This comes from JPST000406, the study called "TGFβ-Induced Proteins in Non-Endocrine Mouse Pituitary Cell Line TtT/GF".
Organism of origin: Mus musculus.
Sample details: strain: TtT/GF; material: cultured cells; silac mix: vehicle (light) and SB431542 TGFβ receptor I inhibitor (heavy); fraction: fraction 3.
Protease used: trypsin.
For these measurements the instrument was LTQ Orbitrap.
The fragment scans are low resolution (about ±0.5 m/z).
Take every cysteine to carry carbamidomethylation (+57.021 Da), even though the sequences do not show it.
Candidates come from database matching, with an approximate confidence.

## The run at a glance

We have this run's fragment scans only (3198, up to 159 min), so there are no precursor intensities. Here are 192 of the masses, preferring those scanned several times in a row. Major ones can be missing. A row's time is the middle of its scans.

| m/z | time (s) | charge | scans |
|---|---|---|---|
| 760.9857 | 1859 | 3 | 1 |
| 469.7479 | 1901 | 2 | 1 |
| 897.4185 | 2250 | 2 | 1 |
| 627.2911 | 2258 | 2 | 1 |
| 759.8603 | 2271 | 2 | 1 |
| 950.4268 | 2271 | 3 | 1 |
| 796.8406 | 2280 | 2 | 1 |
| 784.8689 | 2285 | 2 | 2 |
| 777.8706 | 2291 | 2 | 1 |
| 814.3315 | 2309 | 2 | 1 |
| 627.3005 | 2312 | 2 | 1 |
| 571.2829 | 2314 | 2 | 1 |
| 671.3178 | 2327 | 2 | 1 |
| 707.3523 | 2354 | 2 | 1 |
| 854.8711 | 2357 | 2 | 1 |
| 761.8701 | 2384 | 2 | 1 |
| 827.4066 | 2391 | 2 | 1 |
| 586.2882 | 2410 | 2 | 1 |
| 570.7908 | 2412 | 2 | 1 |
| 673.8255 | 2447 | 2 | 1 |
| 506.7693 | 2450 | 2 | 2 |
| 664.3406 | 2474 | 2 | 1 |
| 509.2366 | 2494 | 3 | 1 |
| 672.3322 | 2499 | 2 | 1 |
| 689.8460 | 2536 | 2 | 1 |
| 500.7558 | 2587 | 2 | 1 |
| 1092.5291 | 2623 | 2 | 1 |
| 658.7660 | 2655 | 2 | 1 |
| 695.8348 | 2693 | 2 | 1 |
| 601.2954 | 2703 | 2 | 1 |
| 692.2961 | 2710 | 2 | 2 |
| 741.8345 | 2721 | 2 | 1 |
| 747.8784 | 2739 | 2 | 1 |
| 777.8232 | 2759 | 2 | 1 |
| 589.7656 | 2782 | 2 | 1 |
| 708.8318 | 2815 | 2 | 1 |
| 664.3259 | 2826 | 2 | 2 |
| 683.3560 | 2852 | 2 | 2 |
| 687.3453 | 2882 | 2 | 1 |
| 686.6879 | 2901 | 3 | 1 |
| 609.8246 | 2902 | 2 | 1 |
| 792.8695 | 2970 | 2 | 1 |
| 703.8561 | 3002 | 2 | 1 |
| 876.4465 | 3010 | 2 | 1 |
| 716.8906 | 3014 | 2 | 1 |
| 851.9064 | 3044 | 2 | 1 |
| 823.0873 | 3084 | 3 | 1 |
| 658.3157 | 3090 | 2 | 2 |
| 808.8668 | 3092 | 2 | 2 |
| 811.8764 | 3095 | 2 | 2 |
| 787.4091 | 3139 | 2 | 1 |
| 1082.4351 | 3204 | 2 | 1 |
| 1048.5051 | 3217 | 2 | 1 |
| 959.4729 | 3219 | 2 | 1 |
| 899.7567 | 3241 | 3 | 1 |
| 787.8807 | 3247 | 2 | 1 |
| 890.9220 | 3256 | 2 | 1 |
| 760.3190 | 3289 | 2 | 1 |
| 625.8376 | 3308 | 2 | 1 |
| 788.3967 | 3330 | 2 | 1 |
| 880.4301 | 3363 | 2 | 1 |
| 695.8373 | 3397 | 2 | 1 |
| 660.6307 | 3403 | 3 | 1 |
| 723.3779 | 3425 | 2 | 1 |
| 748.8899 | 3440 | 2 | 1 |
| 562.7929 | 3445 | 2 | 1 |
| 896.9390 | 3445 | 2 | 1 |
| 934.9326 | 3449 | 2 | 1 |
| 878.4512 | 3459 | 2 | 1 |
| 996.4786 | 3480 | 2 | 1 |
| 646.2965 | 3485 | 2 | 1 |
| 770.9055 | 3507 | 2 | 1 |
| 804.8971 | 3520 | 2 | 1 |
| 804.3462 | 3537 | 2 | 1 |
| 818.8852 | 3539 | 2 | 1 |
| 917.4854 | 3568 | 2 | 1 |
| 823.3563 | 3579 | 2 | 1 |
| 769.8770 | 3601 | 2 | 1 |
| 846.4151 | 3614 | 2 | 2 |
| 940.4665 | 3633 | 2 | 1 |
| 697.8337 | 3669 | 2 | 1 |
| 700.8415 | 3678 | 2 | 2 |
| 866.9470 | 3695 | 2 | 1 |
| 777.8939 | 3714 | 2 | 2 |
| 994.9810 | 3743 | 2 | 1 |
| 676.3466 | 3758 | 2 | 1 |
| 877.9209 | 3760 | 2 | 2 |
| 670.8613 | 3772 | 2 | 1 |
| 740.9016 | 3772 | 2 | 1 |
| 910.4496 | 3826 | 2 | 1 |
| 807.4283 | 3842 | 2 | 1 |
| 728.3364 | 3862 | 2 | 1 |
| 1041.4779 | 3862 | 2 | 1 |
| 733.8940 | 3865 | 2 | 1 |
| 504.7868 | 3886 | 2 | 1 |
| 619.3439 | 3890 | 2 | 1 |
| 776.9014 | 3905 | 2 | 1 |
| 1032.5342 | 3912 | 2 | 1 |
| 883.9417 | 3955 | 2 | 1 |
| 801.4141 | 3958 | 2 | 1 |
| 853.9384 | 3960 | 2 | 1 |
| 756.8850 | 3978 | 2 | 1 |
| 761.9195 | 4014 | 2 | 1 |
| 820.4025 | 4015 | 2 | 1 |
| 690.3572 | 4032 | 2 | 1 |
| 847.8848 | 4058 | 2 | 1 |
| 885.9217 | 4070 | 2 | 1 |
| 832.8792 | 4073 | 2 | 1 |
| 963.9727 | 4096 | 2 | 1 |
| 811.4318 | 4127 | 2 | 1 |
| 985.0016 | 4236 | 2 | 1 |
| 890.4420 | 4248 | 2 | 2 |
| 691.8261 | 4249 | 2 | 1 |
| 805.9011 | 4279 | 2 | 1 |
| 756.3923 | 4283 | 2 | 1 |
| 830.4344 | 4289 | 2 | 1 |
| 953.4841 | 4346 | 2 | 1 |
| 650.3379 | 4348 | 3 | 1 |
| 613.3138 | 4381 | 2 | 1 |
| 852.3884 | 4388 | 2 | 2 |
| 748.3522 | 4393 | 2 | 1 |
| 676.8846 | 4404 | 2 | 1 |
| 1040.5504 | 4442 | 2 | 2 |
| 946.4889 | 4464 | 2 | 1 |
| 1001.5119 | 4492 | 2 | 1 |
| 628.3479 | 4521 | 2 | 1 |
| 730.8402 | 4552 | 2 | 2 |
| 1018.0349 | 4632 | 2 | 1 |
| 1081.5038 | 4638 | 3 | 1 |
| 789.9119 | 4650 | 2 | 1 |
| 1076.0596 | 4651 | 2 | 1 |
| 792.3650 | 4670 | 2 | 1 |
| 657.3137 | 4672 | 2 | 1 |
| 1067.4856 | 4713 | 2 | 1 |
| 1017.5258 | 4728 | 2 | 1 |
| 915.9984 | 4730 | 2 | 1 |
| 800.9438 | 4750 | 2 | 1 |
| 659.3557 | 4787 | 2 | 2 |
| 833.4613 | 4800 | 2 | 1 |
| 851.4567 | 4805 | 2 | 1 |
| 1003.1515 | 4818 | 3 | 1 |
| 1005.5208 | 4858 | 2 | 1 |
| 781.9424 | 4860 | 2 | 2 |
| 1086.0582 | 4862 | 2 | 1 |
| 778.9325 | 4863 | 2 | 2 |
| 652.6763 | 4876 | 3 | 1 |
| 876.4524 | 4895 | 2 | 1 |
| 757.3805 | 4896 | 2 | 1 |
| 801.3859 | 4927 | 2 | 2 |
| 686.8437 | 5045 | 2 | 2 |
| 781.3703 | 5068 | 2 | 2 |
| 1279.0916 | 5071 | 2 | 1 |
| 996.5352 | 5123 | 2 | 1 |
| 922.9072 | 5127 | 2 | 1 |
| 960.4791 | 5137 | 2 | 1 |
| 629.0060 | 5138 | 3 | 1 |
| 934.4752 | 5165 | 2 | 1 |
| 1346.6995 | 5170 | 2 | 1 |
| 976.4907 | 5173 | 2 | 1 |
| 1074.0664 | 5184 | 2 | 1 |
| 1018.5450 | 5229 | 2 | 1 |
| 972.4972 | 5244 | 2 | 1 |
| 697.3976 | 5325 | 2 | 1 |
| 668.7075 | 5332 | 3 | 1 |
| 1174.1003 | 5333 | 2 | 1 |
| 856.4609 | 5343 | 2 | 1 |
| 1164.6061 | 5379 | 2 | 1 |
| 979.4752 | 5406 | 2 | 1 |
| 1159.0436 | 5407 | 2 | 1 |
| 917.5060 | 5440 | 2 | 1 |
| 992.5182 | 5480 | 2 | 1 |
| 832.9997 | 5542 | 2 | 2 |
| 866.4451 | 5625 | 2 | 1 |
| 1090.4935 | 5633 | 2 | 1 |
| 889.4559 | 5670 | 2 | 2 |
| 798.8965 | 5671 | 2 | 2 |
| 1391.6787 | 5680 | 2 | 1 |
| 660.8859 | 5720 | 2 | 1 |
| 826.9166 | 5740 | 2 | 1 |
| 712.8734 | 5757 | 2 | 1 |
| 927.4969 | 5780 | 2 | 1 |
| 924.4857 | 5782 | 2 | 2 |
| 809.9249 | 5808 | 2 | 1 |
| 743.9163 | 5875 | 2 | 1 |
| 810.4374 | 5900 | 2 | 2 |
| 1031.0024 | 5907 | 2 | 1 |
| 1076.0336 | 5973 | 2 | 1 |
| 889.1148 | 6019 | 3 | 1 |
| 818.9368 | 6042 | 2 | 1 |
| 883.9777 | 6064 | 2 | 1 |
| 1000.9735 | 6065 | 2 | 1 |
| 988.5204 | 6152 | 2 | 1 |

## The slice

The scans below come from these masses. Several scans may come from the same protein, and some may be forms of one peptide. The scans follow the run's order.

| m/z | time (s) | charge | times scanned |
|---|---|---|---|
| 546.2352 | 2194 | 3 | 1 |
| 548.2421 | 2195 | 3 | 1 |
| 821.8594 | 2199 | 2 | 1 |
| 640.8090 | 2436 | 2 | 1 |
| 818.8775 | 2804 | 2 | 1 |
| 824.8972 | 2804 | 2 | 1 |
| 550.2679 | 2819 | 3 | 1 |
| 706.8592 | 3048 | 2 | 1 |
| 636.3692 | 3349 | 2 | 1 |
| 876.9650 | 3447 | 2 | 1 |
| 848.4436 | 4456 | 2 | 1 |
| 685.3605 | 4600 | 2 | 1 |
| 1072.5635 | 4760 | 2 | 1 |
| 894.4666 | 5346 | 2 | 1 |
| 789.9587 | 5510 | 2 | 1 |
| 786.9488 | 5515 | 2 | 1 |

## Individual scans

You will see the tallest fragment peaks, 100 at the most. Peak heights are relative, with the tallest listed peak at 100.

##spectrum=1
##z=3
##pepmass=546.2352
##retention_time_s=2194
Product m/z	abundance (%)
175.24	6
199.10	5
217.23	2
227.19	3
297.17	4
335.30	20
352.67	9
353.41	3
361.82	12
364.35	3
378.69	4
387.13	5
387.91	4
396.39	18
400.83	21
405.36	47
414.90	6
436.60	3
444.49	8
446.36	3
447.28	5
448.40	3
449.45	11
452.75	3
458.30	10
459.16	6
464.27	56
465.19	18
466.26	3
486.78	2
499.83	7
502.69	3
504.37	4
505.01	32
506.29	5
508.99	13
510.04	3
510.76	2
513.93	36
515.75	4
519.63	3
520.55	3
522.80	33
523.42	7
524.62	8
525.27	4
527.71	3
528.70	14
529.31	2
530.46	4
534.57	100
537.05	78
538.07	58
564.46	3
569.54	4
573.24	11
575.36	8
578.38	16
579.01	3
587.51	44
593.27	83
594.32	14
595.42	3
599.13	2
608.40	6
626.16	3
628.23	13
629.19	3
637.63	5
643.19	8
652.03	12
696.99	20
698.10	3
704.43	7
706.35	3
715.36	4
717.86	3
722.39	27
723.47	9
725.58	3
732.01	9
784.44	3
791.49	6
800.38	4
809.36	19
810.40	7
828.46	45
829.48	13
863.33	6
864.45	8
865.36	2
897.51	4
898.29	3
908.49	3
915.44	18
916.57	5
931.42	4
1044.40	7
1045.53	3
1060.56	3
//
Peptide matches:
  IIHEDGYSEEECR (0.99)
Protein: Guanine nucleotide-binding protein G(i) subunit alpha-2 (Gnai2, P08752)
Peak assignments: 175.24 -> y1 | 227.19 -> b2 | 335.30 -> y2 | 361.82 -> y5++ | 364.35 -> b3 | 396.39 -> y6-H2O++ | 405.36 -> y6++ | 449.45 -> b8-H2O++ | 458.30 -> b8++ | 464.27 -> y3 | 465.19 -> y3 isotope | 486.78 -> y7++ | 508.99 -> y12+++ | 513.93 -> b9-H2O++ | 522.80 -> b9++ | 578.38 -> b10-H2O++ | 587.51 -> b10++ | 593.27 -> y4 | 594.32 -> y4 isotope | 608.40 -> b5 | 652.03 -> b11++ | 696.99 -> y11-H2O++ | 722.39 -> y5 | 723.47 -> y5 isotope | 732.01 -> b12++ | 809.36 -> y6 | 828.46 -> b7 | 829.48 -> b7 isotope | 897.51 -> b8-H2O | 915.44 -> b8 | 916.57 -> b8 isotope

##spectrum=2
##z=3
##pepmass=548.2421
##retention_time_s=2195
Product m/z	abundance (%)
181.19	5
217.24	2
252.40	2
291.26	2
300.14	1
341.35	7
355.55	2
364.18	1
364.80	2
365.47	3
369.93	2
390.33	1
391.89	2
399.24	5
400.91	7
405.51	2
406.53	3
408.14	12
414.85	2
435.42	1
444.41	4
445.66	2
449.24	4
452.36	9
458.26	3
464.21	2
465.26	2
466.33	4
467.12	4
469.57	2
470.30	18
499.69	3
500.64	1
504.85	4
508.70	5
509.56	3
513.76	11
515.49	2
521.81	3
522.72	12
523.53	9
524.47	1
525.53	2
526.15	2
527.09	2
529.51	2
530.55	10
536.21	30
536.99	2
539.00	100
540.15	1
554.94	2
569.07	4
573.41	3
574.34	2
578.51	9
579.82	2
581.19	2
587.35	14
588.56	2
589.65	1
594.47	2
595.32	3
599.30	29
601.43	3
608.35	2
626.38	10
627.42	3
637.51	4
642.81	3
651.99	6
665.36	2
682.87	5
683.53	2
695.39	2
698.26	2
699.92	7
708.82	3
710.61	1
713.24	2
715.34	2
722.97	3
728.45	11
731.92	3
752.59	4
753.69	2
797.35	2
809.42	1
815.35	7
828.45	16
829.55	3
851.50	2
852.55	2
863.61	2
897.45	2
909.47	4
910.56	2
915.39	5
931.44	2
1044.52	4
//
Against scan 1, this peptide measures about 6.02 Da heavier. Recurring here: that scan's b7, b8, b8++, b9++, b10++, b11++ and b12++. Shifted by that mass: that scan's y1 to 181.19, y2 to 341.35, y3 to 470.30, y4 to 599.30, y5 to 728.45.
Peptide matches:
  IIHEDGYSEEECR[+6.0201] (0.99)
Protein: Guanine nucleotide-binding protein G(i) subunit alpha-2 (Gnai2, P08752)
Peak assignments: 181.19 -> y1 | 341.35 -> y2 | 408.14 -> y6++ | 414.85 -> b7++ | 458.26 -> b8++ | 470.30 -> y3 | 513.76 -> b9-H2O++ | 522.72 -> b9++ | 578.51 -> b10-H2O++ | 587.35 -> b10++ | 599.30 -> y4 | 651.99 -> b11++ | 708.82 -> y11++ | 728.45 -> y5 | 731.92 -> b12++ | 815.35 -> y6 | 828.45 -> b7 | 829.55 -> b7 isotope | 897.45 -> b8-H2O | 915.39 -> b8 | 1044.52 -> b9

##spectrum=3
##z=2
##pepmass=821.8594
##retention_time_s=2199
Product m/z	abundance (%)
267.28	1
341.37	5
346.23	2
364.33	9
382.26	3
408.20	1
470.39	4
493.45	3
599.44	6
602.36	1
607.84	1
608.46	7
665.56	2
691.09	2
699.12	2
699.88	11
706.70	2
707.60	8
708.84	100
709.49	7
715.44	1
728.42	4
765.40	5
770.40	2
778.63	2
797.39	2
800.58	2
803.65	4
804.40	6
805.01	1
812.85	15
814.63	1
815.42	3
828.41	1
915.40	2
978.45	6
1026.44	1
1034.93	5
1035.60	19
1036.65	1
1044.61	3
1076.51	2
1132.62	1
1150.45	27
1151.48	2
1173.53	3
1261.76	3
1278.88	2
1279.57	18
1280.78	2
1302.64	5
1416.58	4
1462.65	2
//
The same neutral mass as scan 2, in a different charge state and at about the same time. Recurring here: scan 2's b9, y2, y3, y4, y5, y6 and y11++.
Peptide matches:
  IIHEDGYSEEECR[+6.0201] (0.99)
Protein: Guanine nucleotide-binding protein G(i) subunit alpha-2 (Gnai2, P08752)
Peak assignments: 341.37 -> y2 | 346.23 -> b3-H2O | 364.33 -> b3 | 470.39 -> y3 | 493.45 -> b4 | 599.44 -> y4 | 608.46 -> b5 | 699.88 -> y11-H2O++ | 708.84 -> y11++ | 728.42 -> y5 | 765.40 -> y12++ | 812.85 -> prec-H2O++ | 815.42 -> y6 | 978.45 -> y7 | 1035.60 -> y8 | 1036.65 -> y8 isotope | 1044.61 -> b9 | 1150.45 -> y9 | 1151.48 -> y9 isotope | 1173.53 -> b10 | 1261.76 -> y10-H2O | 1279.57 -> y10 | 1302.64 -> b11 | 1416.58 -> y11 | 1462.65 -> b12

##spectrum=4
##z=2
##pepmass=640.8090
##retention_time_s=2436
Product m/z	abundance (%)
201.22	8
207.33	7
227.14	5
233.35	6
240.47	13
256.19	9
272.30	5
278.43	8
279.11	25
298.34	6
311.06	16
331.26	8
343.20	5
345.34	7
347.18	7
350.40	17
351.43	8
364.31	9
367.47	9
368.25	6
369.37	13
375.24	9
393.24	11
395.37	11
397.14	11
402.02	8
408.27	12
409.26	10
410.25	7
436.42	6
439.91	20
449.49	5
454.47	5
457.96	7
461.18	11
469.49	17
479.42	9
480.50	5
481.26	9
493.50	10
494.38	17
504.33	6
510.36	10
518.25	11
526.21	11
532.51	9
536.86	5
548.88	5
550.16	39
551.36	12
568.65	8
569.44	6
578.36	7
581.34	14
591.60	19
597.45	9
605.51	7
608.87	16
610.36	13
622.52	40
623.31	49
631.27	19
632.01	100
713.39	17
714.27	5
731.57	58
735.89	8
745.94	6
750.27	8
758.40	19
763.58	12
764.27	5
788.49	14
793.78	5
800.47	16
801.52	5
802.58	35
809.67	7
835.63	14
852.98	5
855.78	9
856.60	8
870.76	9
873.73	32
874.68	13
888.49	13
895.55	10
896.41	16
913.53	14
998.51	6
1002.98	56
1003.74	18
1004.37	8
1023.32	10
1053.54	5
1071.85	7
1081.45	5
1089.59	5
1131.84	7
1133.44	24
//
Peptide matches:
  YDEAASYIQSK[+6.0201] (0.99)
Protein: Guanine nucleotide-binding protein G(i) subunit alpha-2 (Gnai2, P08752)
Peak assignments: 240.47 -> y2 | 279.11 -> b2 | 350.40 -> y3-H2O | 402.02 -> y7++ | 408.27 -> b3 | 461.18 -> b4-H2O | 479.42 -> b4 | 481.26 -> y4 | 550.16 -> b5 | 632.01 -> prec-H2O++ | 731.57 -> y6 | 800.47 -> b7 | 801.52 -> b7 isotope | 802.58 -> y7 | 873.73 -> y8 | 874.68 -> y8 isotope | 895.55 -> b8-H2O | 913.53 -> b8 | 1002.98 -> y9

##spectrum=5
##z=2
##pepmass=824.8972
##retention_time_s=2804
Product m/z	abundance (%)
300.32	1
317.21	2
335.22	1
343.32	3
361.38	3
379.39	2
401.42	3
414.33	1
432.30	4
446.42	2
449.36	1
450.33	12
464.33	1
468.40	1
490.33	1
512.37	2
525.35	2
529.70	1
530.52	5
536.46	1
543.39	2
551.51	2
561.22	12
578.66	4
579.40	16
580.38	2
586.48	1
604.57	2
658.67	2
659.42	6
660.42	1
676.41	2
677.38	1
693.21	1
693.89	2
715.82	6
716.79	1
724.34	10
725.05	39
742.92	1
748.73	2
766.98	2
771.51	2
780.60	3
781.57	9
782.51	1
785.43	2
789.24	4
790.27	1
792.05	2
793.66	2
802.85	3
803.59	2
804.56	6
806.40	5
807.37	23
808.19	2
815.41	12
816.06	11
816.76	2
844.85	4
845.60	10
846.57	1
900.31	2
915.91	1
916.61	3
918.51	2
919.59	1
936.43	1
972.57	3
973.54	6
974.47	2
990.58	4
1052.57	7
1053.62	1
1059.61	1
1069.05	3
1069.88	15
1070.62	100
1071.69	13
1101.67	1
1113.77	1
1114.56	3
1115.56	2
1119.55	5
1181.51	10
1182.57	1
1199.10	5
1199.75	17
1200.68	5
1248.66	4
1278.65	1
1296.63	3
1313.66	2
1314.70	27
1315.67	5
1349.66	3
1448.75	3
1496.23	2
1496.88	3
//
Peptide matches:
  AEK[+6.0201]DEPGAWEETFK[+6.0201] (0.99)
Protein: Neutral alpha-glucosidase AB (Ganab, Q8BHN3)
Peak assignments: 317.21 -> b3-H2O | 401.42 -> y3 | 432.30 -> b4-H2O | 450.33 -> b4 | 512.37 -> y4-H2O | 530.52 -> y4 | 561.22 -> b5-H2O | 579.40 -> b5 | 580.38 -> b5 isotope | 725.05 -> y12++ | 804.56 -> b8 | 816.06 -> prec-H2O++ | 845.60 -> y6 | 846.57 -> y6 isotope | 916.61 -> y7 | 972.57 -> b9-H2O | 990.58 -> b9 | 1052.57 -> y9-H2O | 1070.62 -> y9 | 1071.69 -> y9 isotope | 1119.55 -> b10 | 1199.75 -> y10 | 1200.68 -> y10 isotope | 1248.66 -> b11 | 1296.63 -> y11-H2O | 1314.70 -> y11 | 1315.67 -> y11 isotope | 1349.66 -> b12 | 1448.75 -> y12 | 1496.88 -> b13

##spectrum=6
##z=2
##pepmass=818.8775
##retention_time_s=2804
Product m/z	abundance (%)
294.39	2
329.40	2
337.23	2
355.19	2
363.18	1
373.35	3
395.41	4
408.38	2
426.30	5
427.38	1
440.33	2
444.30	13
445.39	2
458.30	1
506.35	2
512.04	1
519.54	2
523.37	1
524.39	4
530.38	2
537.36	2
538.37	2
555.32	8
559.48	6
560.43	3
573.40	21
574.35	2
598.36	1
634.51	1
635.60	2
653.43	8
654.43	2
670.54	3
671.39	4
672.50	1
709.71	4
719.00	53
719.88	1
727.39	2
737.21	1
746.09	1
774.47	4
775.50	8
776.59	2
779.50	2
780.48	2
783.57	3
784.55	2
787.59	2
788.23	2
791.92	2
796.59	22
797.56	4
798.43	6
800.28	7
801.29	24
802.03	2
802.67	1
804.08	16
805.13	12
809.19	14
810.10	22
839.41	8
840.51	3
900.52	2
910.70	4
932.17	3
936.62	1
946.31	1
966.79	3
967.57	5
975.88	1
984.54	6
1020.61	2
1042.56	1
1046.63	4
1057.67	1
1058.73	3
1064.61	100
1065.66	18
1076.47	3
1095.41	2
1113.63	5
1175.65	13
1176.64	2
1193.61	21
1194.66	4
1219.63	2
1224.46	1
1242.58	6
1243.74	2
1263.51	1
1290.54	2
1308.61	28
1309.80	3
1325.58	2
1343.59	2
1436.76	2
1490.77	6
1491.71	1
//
Peptide matches:
  AEKDEPGAWEETFK (0.99)
Protein: Neutral alpha-glucosidase AB (Ganab, Q8BHN3)
Peak assignments: 395.41 -> y3 | 426.30 -> b4-H2O | 427.38 -> b4-H2O isotope | 444.30 -> b4 | 445.39 -> b4 isotope | 524.39 -> y4 | 555.32 -> b5-H2O | 573.40 -> b5 | 574.35 -> b5 isotope | 653.43 -> y5 | 654.43 -> y5 isotope | 719.00 -> y12++ | 783.57 -> y13++ | 798.43 -> b8 | 810.10 -> prec-H2O++ | 839.41 -> y6 | 840.51 -> y6 isotope | 984.54 -> b9 | 1046.63 -> y9-H2O | 1064.61 -> y9 | 1065.66 -> y9 isotope | 1113.63 -> b10 | 1175.65 -> y10-H2O | 1193.61 -> y10 | 1194.66 -> y10 isotope | 1242.58 -> b11 | 1243.74 -> b11 isotope | 1308.61 -> y11 | 1309.80 -> y11 isotope | 1343.59 -> b12 | 1436.76 -> y12 | 1490.77 -> b13 | 1491.71 -> b13 isotope

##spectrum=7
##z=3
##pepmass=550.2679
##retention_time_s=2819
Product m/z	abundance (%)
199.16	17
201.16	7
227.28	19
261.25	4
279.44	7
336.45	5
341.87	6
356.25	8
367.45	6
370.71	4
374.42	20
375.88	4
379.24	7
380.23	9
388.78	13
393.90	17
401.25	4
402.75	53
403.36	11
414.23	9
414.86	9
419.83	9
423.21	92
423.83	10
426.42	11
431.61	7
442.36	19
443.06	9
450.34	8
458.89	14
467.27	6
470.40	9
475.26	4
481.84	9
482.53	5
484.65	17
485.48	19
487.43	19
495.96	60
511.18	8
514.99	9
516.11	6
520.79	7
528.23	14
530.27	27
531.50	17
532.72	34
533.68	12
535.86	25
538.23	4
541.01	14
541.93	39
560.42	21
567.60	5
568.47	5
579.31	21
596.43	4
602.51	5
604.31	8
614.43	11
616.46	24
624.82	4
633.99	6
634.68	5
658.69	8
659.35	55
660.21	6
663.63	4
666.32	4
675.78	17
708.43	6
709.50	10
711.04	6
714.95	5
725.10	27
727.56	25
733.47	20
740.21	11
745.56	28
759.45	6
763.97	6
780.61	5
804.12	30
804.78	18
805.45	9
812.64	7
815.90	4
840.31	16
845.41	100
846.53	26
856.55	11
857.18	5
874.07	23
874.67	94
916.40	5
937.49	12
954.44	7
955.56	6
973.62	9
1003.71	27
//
Same neutral mass as scan 5, at another charge and at about the same time. Shared peaks include scan 5's b5, y3, y4, y6, y7 and y12++.
Peptide matches:
  AEK[+6.0201]DEPGAWEETFK[+6.0201] (0.99)
Protein: Neutral alpha-glucosidase AB (Ganab, Q8BHN3)
Peak assignments: 401.25 -> y3 | 402.75 -> b8++ | 423.21 -> y6++ | 458.89 -> y7++ | 487.43 -> y8++ | 495.96 -> b9++ | 530.27 -> y4 | 535.86 -> y9++ | 560.42 -> b10++ | 579.31 -> b5 | 624.82 -> b11++ | 659.35 -> y5 | 660.21 -> y5 isotope | 675.78 -> b12++ | 725.10 -> y12++ | 845.41 -> y6 | 846.53 -> y6 isotope | 916.40 -> y7 | 973.62 -> y8

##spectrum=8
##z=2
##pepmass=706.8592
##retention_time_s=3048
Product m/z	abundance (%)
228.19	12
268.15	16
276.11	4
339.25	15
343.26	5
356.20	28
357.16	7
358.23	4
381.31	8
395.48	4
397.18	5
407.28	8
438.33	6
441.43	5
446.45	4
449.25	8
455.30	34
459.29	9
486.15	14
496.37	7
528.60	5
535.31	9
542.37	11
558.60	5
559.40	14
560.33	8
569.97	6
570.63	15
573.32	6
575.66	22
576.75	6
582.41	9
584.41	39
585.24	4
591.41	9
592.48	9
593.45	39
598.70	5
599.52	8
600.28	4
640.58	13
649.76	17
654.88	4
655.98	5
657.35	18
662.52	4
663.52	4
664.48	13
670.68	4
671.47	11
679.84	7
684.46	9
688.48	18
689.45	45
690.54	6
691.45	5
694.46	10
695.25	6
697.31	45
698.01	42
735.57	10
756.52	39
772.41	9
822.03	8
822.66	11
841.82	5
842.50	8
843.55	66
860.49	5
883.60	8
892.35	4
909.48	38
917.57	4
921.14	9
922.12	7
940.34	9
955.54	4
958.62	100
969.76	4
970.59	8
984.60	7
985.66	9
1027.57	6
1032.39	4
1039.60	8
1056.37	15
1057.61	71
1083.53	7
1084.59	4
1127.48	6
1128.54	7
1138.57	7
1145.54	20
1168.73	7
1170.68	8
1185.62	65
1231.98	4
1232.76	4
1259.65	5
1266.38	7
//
Peptide matches:
  NIQVDSPYDISR[+6.0201] (0.99)
Protein: Dolichyl-diphosphooligosaccharide--protein glycosyltransferase subunit 1 (Rpn1, Q91YQ5)
Peak assignments: 228.19 -> b2 | 268.15 -> y2 | 339.25 -> b3-NH3 | 356.20 -> b3 | 357.16 -> b3 isotope | 381.31 -> y3 | 438.33 -> b4-NH3 | 455.30 -> b4 | 496.37 -> y4 | 542.37 -> a5 | 593.45 -> y10++ | 657.35 -> b6 | 698.01 -> prec-H2O++ | 756.52 -> y6 | 843.55 -> y7 | 917.57 -> b8 | 958.62 -> y8 | 1032.39 -> b9 | 1039.60 -> y9-H2O | 1057.61 -> y9 | 1127.48 -> b10-H2O | 1128.54 -> b10-NH3 | 1145.54 -> b10 | 1185.62 -> y10

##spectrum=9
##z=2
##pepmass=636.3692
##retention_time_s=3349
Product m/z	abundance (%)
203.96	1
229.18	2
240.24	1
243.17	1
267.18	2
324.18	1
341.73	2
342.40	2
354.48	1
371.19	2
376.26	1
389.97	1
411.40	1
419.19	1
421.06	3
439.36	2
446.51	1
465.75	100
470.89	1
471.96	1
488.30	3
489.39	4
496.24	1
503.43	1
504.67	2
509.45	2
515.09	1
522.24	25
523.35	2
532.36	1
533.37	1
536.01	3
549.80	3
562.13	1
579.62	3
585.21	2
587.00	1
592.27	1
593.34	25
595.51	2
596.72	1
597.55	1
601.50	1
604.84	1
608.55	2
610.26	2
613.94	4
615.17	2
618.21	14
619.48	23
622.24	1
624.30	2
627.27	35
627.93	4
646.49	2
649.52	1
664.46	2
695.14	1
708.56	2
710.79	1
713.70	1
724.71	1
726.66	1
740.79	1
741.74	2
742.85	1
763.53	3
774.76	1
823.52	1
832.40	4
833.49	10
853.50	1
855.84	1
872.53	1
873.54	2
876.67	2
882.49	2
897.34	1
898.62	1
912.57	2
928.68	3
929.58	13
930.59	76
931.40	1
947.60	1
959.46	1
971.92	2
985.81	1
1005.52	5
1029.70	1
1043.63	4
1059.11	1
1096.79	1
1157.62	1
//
Peptide matches:
  IDIPPGAVLENK[+6.0201] (0.99)
Protein: UTP--glucose-1-phosphate uridylyltransferase (Ugp2, Q91ZJ5)
Peak assignments: 229.18 -> b2 | 342.40 -> b3 | 421.06 -> b4-H2O | 439.36 -> b4 | 465.75 -> y9++ | 522.24 -> y10++ | 593.34 -> b6 | 608.55 -> y5 | 627.27 -> prec-H2O++ | 664.46 -> b7 | 763.53 -> b8 | 833.49 -> y8 | 876.67 -> b9 | 930.59 -> y9 | 931.40 -> y9 isotope | 1005.52 -> b10 | 1043.63 -> y10

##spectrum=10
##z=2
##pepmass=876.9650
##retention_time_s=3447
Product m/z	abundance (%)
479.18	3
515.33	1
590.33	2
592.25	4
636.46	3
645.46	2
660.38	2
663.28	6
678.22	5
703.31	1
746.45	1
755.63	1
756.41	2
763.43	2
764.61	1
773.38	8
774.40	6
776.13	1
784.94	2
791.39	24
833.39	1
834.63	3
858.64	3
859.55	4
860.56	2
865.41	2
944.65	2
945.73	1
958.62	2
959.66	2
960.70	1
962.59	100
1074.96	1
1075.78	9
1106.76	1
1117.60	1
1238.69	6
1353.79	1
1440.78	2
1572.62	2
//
Peptide matches:
  IAQSDYIPTQQDVLR[+6.0201] (0.99)
Protein: Guanine nucleotide-binding protein G(i) subunit alpha-2 (Gnai2, P08752)
Peak assignments: 636.46 -> y5 | 678.22 -> b6 | 773.38 -> b7-H2O | 791.39 -> b7 | 962.59 -> y8 | 1075.78 -> y9 | 1238.69 -> y10 | 1440.78 -> y12

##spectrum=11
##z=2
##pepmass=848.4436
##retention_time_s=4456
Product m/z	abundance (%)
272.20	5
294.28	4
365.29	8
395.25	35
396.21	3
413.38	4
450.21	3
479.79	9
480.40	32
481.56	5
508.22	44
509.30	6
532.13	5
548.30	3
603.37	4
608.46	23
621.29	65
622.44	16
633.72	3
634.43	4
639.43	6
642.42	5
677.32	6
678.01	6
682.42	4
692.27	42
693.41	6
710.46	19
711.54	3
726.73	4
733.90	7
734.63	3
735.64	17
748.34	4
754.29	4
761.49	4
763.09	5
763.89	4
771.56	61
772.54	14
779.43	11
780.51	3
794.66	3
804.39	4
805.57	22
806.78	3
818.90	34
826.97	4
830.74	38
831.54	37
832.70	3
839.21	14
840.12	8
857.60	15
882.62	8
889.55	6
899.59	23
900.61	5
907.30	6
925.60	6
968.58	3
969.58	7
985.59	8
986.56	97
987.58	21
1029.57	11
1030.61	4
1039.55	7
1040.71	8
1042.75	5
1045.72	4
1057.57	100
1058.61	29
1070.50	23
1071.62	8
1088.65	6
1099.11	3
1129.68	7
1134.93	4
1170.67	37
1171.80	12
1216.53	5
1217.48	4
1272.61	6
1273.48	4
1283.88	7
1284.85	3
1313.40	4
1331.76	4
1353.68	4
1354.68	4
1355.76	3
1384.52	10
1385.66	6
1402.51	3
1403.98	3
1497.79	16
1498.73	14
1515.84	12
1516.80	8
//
Peptide matches:
  EPWLLASQYQDAIR[+6.0201] (0.99)
Protein: Neutral alpha-glucosidase AB (Ganab, Q8BHN3)
Peak assignments: 294.28 -> y2 | 365.29 -> y3 | 395.25 -> b3-H2O | 396.21 -> b3-H2O isotope | 413.38 -> b3 | 480.40 -> y4 | 481.56 -> y4 isotope | 608.46 -> y5 | 639.43 -> b5 | 642.42 -> y11++ | 682.42 -> a6 | 710.46 -> b6 | 711.54 -> b6 isotope | 735.64 -> y12++ | 771.56 -> y6 | 772.54 -> y6 isotope | 779.43 -> b7-H2O | 780.51 -> b7-H2O isotope | 882.62 -> y7-NH3 | 899.59 -> y7 | 900.61 -> y7 isotope | 925.60 -> b8 | 968.58 -> y8-H2O | 969.58 -> y8-NH3 | 986.56 -> y8 | 987.58 -> y8 isotope | 1039.55 -> y9-H2O | 1057.57 -> y9 | 1058.61 -> y9 isotope | 1088.65 -> b9 | 1170.67 -> y10 | 1171.80 -> y10 isotope | 1283.88 -> y11 | 1284.85 -> y11 isotope | 1331.76 -> b11 | 1497.79 -> b13-H2O | 1498.73 -> b13-H2O isotope | 1515.84 -> b13 | 1516.80 -> b13 isotope

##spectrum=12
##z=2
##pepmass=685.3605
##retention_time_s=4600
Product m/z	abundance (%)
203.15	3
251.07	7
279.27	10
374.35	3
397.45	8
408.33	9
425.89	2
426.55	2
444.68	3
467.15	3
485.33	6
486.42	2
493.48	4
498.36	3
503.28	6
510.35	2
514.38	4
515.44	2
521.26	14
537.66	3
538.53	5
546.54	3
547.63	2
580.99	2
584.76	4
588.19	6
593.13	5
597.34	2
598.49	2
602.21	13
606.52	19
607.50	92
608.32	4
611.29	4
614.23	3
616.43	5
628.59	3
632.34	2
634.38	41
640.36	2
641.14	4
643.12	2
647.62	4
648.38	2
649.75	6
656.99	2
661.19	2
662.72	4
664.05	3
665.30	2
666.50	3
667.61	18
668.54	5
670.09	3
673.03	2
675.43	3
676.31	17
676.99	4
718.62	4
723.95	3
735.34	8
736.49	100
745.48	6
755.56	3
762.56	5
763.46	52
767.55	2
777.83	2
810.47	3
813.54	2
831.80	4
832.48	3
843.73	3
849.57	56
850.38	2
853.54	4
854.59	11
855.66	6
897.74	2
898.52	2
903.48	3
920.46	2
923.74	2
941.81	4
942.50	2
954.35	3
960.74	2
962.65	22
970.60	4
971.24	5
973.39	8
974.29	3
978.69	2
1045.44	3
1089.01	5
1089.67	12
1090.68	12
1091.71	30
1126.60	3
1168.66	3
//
Peptide matches:
  FMELLEPLSER[+6.0201] (0.99)
Protein: Spectrin beta chain, non-erythrocytic 1 (Sptbn1, Q62261)
Peak assignments: 279.27 -> b2 | 397.45 -> y3 | 408.33 -> b3 | 503.28 -> b4-H2O | 510.35 -> y4 | 521.26 -> b4 | 606.52 -> a5 | 607.50 -> y5 | 608.32 -> y5 isotope | 616.43 -> b5-H2O | 634.38 -> b5 | 676.31 -> prec-H2O++ | 736.49 -> y6 | 745.48 -> b6-H2O | 763.46 -> b6 | 849.57 -> y7 | 850.38 -> y7 isotope | 962.65 -> y8 | 1091.71 -> y9

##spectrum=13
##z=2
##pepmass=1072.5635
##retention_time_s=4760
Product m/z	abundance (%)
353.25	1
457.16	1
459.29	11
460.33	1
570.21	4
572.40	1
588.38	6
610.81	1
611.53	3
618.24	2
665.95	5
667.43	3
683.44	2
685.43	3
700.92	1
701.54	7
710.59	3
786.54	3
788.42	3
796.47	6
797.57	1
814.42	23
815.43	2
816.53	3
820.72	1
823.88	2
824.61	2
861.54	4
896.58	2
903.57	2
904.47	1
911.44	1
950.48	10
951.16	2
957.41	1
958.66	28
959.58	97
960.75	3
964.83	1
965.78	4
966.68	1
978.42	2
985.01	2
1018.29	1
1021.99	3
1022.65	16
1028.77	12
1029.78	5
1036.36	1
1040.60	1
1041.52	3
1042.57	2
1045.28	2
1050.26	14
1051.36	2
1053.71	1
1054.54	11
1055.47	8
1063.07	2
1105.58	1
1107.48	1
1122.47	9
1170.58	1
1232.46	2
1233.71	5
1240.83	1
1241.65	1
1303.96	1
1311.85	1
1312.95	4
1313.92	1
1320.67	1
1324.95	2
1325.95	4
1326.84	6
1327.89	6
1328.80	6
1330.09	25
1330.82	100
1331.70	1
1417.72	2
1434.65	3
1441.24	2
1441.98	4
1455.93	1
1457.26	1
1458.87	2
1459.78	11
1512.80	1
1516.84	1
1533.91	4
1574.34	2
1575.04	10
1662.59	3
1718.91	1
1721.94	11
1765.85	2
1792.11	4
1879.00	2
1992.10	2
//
Peptide matches:
  ILPVFDEPPNPTNVEESLK[+6.0201] (0.99)
Protein: Tropomodulin-3 (Tmod3, Q9JHJ0)
Peak assignments: 611.53 -> y5 | 665.95 -> y12++ | 667.43 -> b6-H2O | 685.43 -> b6 | 710.59 -> y6 | 786.54 -> a7 | 796.47 -> b7-H2O | 797.57 -> b7-H2O isotope | 814.42 -> b7 | 815.43 -> b7 isotope | 824.61 -> y7 | 861.54 -> y15++ | 950.48 -> y17-H2O++ | 959.58 -> y17++ | 1022.65 -> y9 | 1122.47 -> b10 | 1233.71 -> y11 | 1330.82 -> y12 | 1331.70 -> y12 isotope | 1459.78 -> y13 | 1533.91 -> b14 | 1575.04 -> y14 | 1721.94 -> y15 | 1792.11 -> b16 | 1879.00 -> b17 | 1992.10 -> b18

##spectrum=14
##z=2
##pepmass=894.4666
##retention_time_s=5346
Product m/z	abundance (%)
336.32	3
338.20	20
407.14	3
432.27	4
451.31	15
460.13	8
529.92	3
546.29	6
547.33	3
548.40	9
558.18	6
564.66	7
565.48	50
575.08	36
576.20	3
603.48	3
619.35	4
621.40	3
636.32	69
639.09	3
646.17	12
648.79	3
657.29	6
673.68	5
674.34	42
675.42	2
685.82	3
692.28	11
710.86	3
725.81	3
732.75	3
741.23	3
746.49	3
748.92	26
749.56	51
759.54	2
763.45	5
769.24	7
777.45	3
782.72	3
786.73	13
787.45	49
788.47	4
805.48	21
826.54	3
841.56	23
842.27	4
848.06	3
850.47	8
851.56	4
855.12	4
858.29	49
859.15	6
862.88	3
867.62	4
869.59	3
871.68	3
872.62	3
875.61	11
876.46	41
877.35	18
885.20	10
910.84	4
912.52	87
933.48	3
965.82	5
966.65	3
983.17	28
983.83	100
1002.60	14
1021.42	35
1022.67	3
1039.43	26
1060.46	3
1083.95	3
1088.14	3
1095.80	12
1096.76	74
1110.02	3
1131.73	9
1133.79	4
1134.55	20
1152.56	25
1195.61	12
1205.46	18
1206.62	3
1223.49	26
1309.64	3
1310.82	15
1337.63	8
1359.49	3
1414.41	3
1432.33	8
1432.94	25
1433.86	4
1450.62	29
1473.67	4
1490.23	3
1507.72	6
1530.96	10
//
Peptide matches:
  EQGYDVIAYLANIGQK[+6.0201] (0.99)
Protein: Argininosuccinate synthase (Ass1, P16460)
Peak assignments: 338.20 -> y3 | 451.31 -> y4 | 460.13 -> b4-H2O | 548.40 -> y5-NH3 | 565.48 -> y5 | 575.08 -> b5-H2O | 619.35 -> y6-NH3 | 636.32 -> y6 | 674.34 -> b6-H2O | 692.28 -> b6 | 749.56 -> y7 | 777.45 -> a7 | 787.45 -> b7-H2O | 805.48 -> b7 | 858.29 -> b8-H2O | 859.15 -> b8-H2O isotope | 876.46 -> b8 | 877.35 -> b8 isotope | 912.52 -> y8 | 983.83 -> y9 | 1021.42 -> b9-H2O | 1039.43 -> b9 | 1096.76 -> y10 | 1134.55 -> b10-H2O | 1152.56 -> b10 | 1195.61 -> y11 | 1205.46 -> b11-H2O | 1223.49 -> b11 | 1310.82 -> y12 | 1337.63 -> b12 | 1450.62 -> b13 | 1473.67 -> y13 | 1507.72 -> b14 | 1530.96 -> y14

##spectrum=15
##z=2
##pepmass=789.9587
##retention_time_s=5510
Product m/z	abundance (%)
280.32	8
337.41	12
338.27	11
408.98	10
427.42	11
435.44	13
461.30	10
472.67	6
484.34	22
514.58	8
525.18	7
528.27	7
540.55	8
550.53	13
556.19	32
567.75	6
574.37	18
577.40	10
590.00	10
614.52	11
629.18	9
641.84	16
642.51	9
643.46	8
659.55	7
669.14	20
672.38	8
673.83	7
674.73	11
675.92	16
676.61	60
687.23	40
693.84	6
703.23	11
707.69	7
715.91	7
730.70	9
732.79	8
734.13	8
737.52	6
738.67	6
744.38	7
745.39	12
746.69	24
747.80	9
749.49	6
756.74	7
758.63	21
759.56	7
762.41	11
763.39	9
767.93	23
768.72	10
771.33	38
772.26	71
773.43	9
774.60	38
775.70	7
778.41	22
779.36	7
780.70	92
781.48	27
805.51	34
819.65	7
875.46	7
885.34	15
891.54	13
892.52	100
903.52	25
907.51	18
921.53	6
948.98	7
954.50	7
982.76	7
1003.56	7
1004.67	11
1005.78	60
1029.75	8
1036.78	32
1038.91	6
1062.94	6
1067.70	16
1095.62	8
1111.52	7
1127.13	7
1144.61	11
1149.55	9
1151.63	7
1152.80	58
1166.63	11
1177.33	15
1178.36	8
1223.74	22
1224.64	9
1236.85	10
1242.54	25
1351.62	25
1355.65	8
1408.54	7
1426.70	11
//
Peptide matches:
  ELLAFLSEPEILAK[+6.0201] (0.99)
Protein: RAB7A-interacting MON1-CCZ1 complex subunit 1 (Rimoc1, Q8BR90)
Peak assignments: 337.41 -> y3 | 427.42 -> b4 | 556.19 -> b5-H2O | 574.37 -> b5 | 669.14 -> y12++ | 676.61 -> y6 | 687.23 -> b6 | 774.60 -> b7 | 775.70 -> b7 isotope | 780.70 -> prec-H2O++ | 805.51 -> y7 | 892.52 -> y8 | 903.52 -> b8 | 982.76 -> b9-H2O | 1005.78 -> y9 | 1111.52 -> b10-H2O | 1152.80 -> y10 | 1223.74 -> y11 | 1242.54 -> b11 | 1355.65 -> b12 | 1426.70 -> b13

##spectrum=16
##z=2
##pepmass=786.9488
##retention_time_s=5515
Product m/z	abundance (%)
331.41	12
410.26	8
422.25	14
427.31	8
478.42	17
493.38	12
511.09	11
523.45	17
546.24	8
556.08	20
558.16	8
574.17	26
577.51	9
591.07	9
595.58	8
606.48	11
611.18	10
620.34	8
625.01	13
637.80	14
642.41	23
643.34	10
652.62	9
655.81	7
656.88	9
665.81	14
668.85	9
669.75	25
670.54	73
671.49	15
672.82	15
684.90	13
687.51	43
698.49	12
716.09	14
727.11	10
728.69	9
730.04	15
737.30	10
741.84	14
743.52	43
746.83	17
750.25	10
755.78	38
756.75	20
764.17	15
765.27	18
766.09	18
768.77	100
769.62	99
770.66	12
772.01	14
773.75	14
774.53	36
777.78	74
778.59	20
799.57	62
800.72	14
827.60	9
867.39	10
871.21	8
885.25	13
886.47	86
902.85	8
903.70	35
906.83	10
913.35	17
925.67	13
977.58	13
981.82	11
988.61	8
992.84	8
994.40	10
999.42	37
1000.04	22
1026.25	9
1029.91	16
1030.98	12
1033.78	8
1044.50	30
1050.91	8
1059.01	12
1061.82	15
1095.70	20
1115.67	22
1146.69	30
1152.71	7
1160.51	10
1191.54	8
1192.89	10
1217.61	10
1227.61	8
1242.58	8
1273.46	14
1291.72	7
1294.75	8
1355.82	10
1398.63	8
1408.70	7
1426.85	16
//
Against scan 15, the neutral mass is about 6.02 Da lighter. The peaks in common include that scan's b4, b6, b7, b8, b11, b12 and b13. Shifted by that mass: that scan's y3 to 331.41, y6 to 670.54, y7 to 799.57, y8 to 886.47, y9 to 999.42.
Peptide matches:
  ELLAFLSEPEILAK (0.99)
Protein: RAB7A-interacting MON1-CCZ1 complex subunit 1 (Rimoc1, Q8BR90)
Peak assignments: 331.41 -> y3 | 410.26 -> b4-NH3 | 427.31 -> b4 | 546.24 -> a5 | 574.17 -> y10++ or b5 | 670.54 -> y6 | 671.49 -> y6 isotope | 687.51 -> b6 | 774.53 -> b7 | 777.78 -> prec-H2O++ | 799.57 -> y7 | 800.72 -> y7 isotope | 886.47 -> y8 | 903.70 -> b8 | 999.42 -> y9 | 1146.69 -> y10 | 1217.61 -> y11 | 1242.58 -> b11 | 1355.82 -> b12 | 1408.70 -> b13-H2O | 1426.85 -> b13

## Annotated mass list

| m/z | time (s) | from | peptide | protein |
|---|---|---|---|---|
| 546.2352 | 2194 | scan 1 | IIHEDGYSEEECR | Gnai2 |
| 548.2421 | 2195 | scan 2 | IIHEDGYSEEECR[+6.0201] | Gnai2 |
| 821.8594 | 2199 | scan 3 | IIHEDGYSEEECR[+6.0201] | Gnai2 |
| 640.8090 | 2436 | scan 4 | YDEAASYIQSK[+6.0201] | Gnai2 |
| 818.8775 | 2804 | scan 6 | AEKDEPGAWEETFK | Ganab |
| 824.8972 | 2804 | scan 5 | AEK[+6.0201]DEPGAWEETFK[+6.0201] | Ganab |
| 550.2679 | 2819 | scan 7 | AEK[+6.0201]DEPGAWEETFK[+6.0201] | Ganab |
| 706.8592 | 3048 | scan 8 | NIQVDSPYDISR[+6.0201] | Rpn1 |
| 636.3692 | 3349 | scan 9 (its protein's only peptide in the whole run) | IDIPPGAVLENK[+6.0201] | Ugp2 (rests on one peptide) |
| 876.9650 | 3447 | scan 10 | IAQSDYIPTQQDVLR[+6.0201] | Gnai2 |
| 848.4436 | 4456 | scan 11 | EPWLLASQYQDAIR[+6.0201] | Ganab |
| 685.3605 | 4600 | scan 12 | FMELLEPLSER[+6.0201] | Sptbn1 |
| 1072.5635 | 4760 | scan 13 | ILPVFDEPPNPTNVEESLK[+6.0201] | Tmod3 |
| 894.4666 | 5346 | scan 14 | EQGYDVIAYLANIGQK[+6.0201] | Ass1 |
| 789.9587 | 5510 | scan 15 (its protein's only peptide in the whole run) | ELLAFLSEPEILAK[+6.0201] | Rimoc1 (rests on one peptide) |
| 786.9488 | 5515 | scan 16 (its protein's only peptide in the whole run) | ELLAFLSEPEILAK | Rimoc1 (rests on one peptide) |

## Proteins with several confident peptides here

- Scans 1, 2, 3, 4 and 10: 3 peptides of Guanine nucleotide-binding protein G(i) subunit alpha-2 (Gnai2, P08752). These scans cover residues 55-67, 163-177 and 297-307 of its 355 residues.
- Scans 5, 6, 7 and 11: 2 peptides of Neutral alpha-glucosidase AB (Ganab, Q8BHN3). These scans cover residues 218-231 and 685-698 of its 944 residues.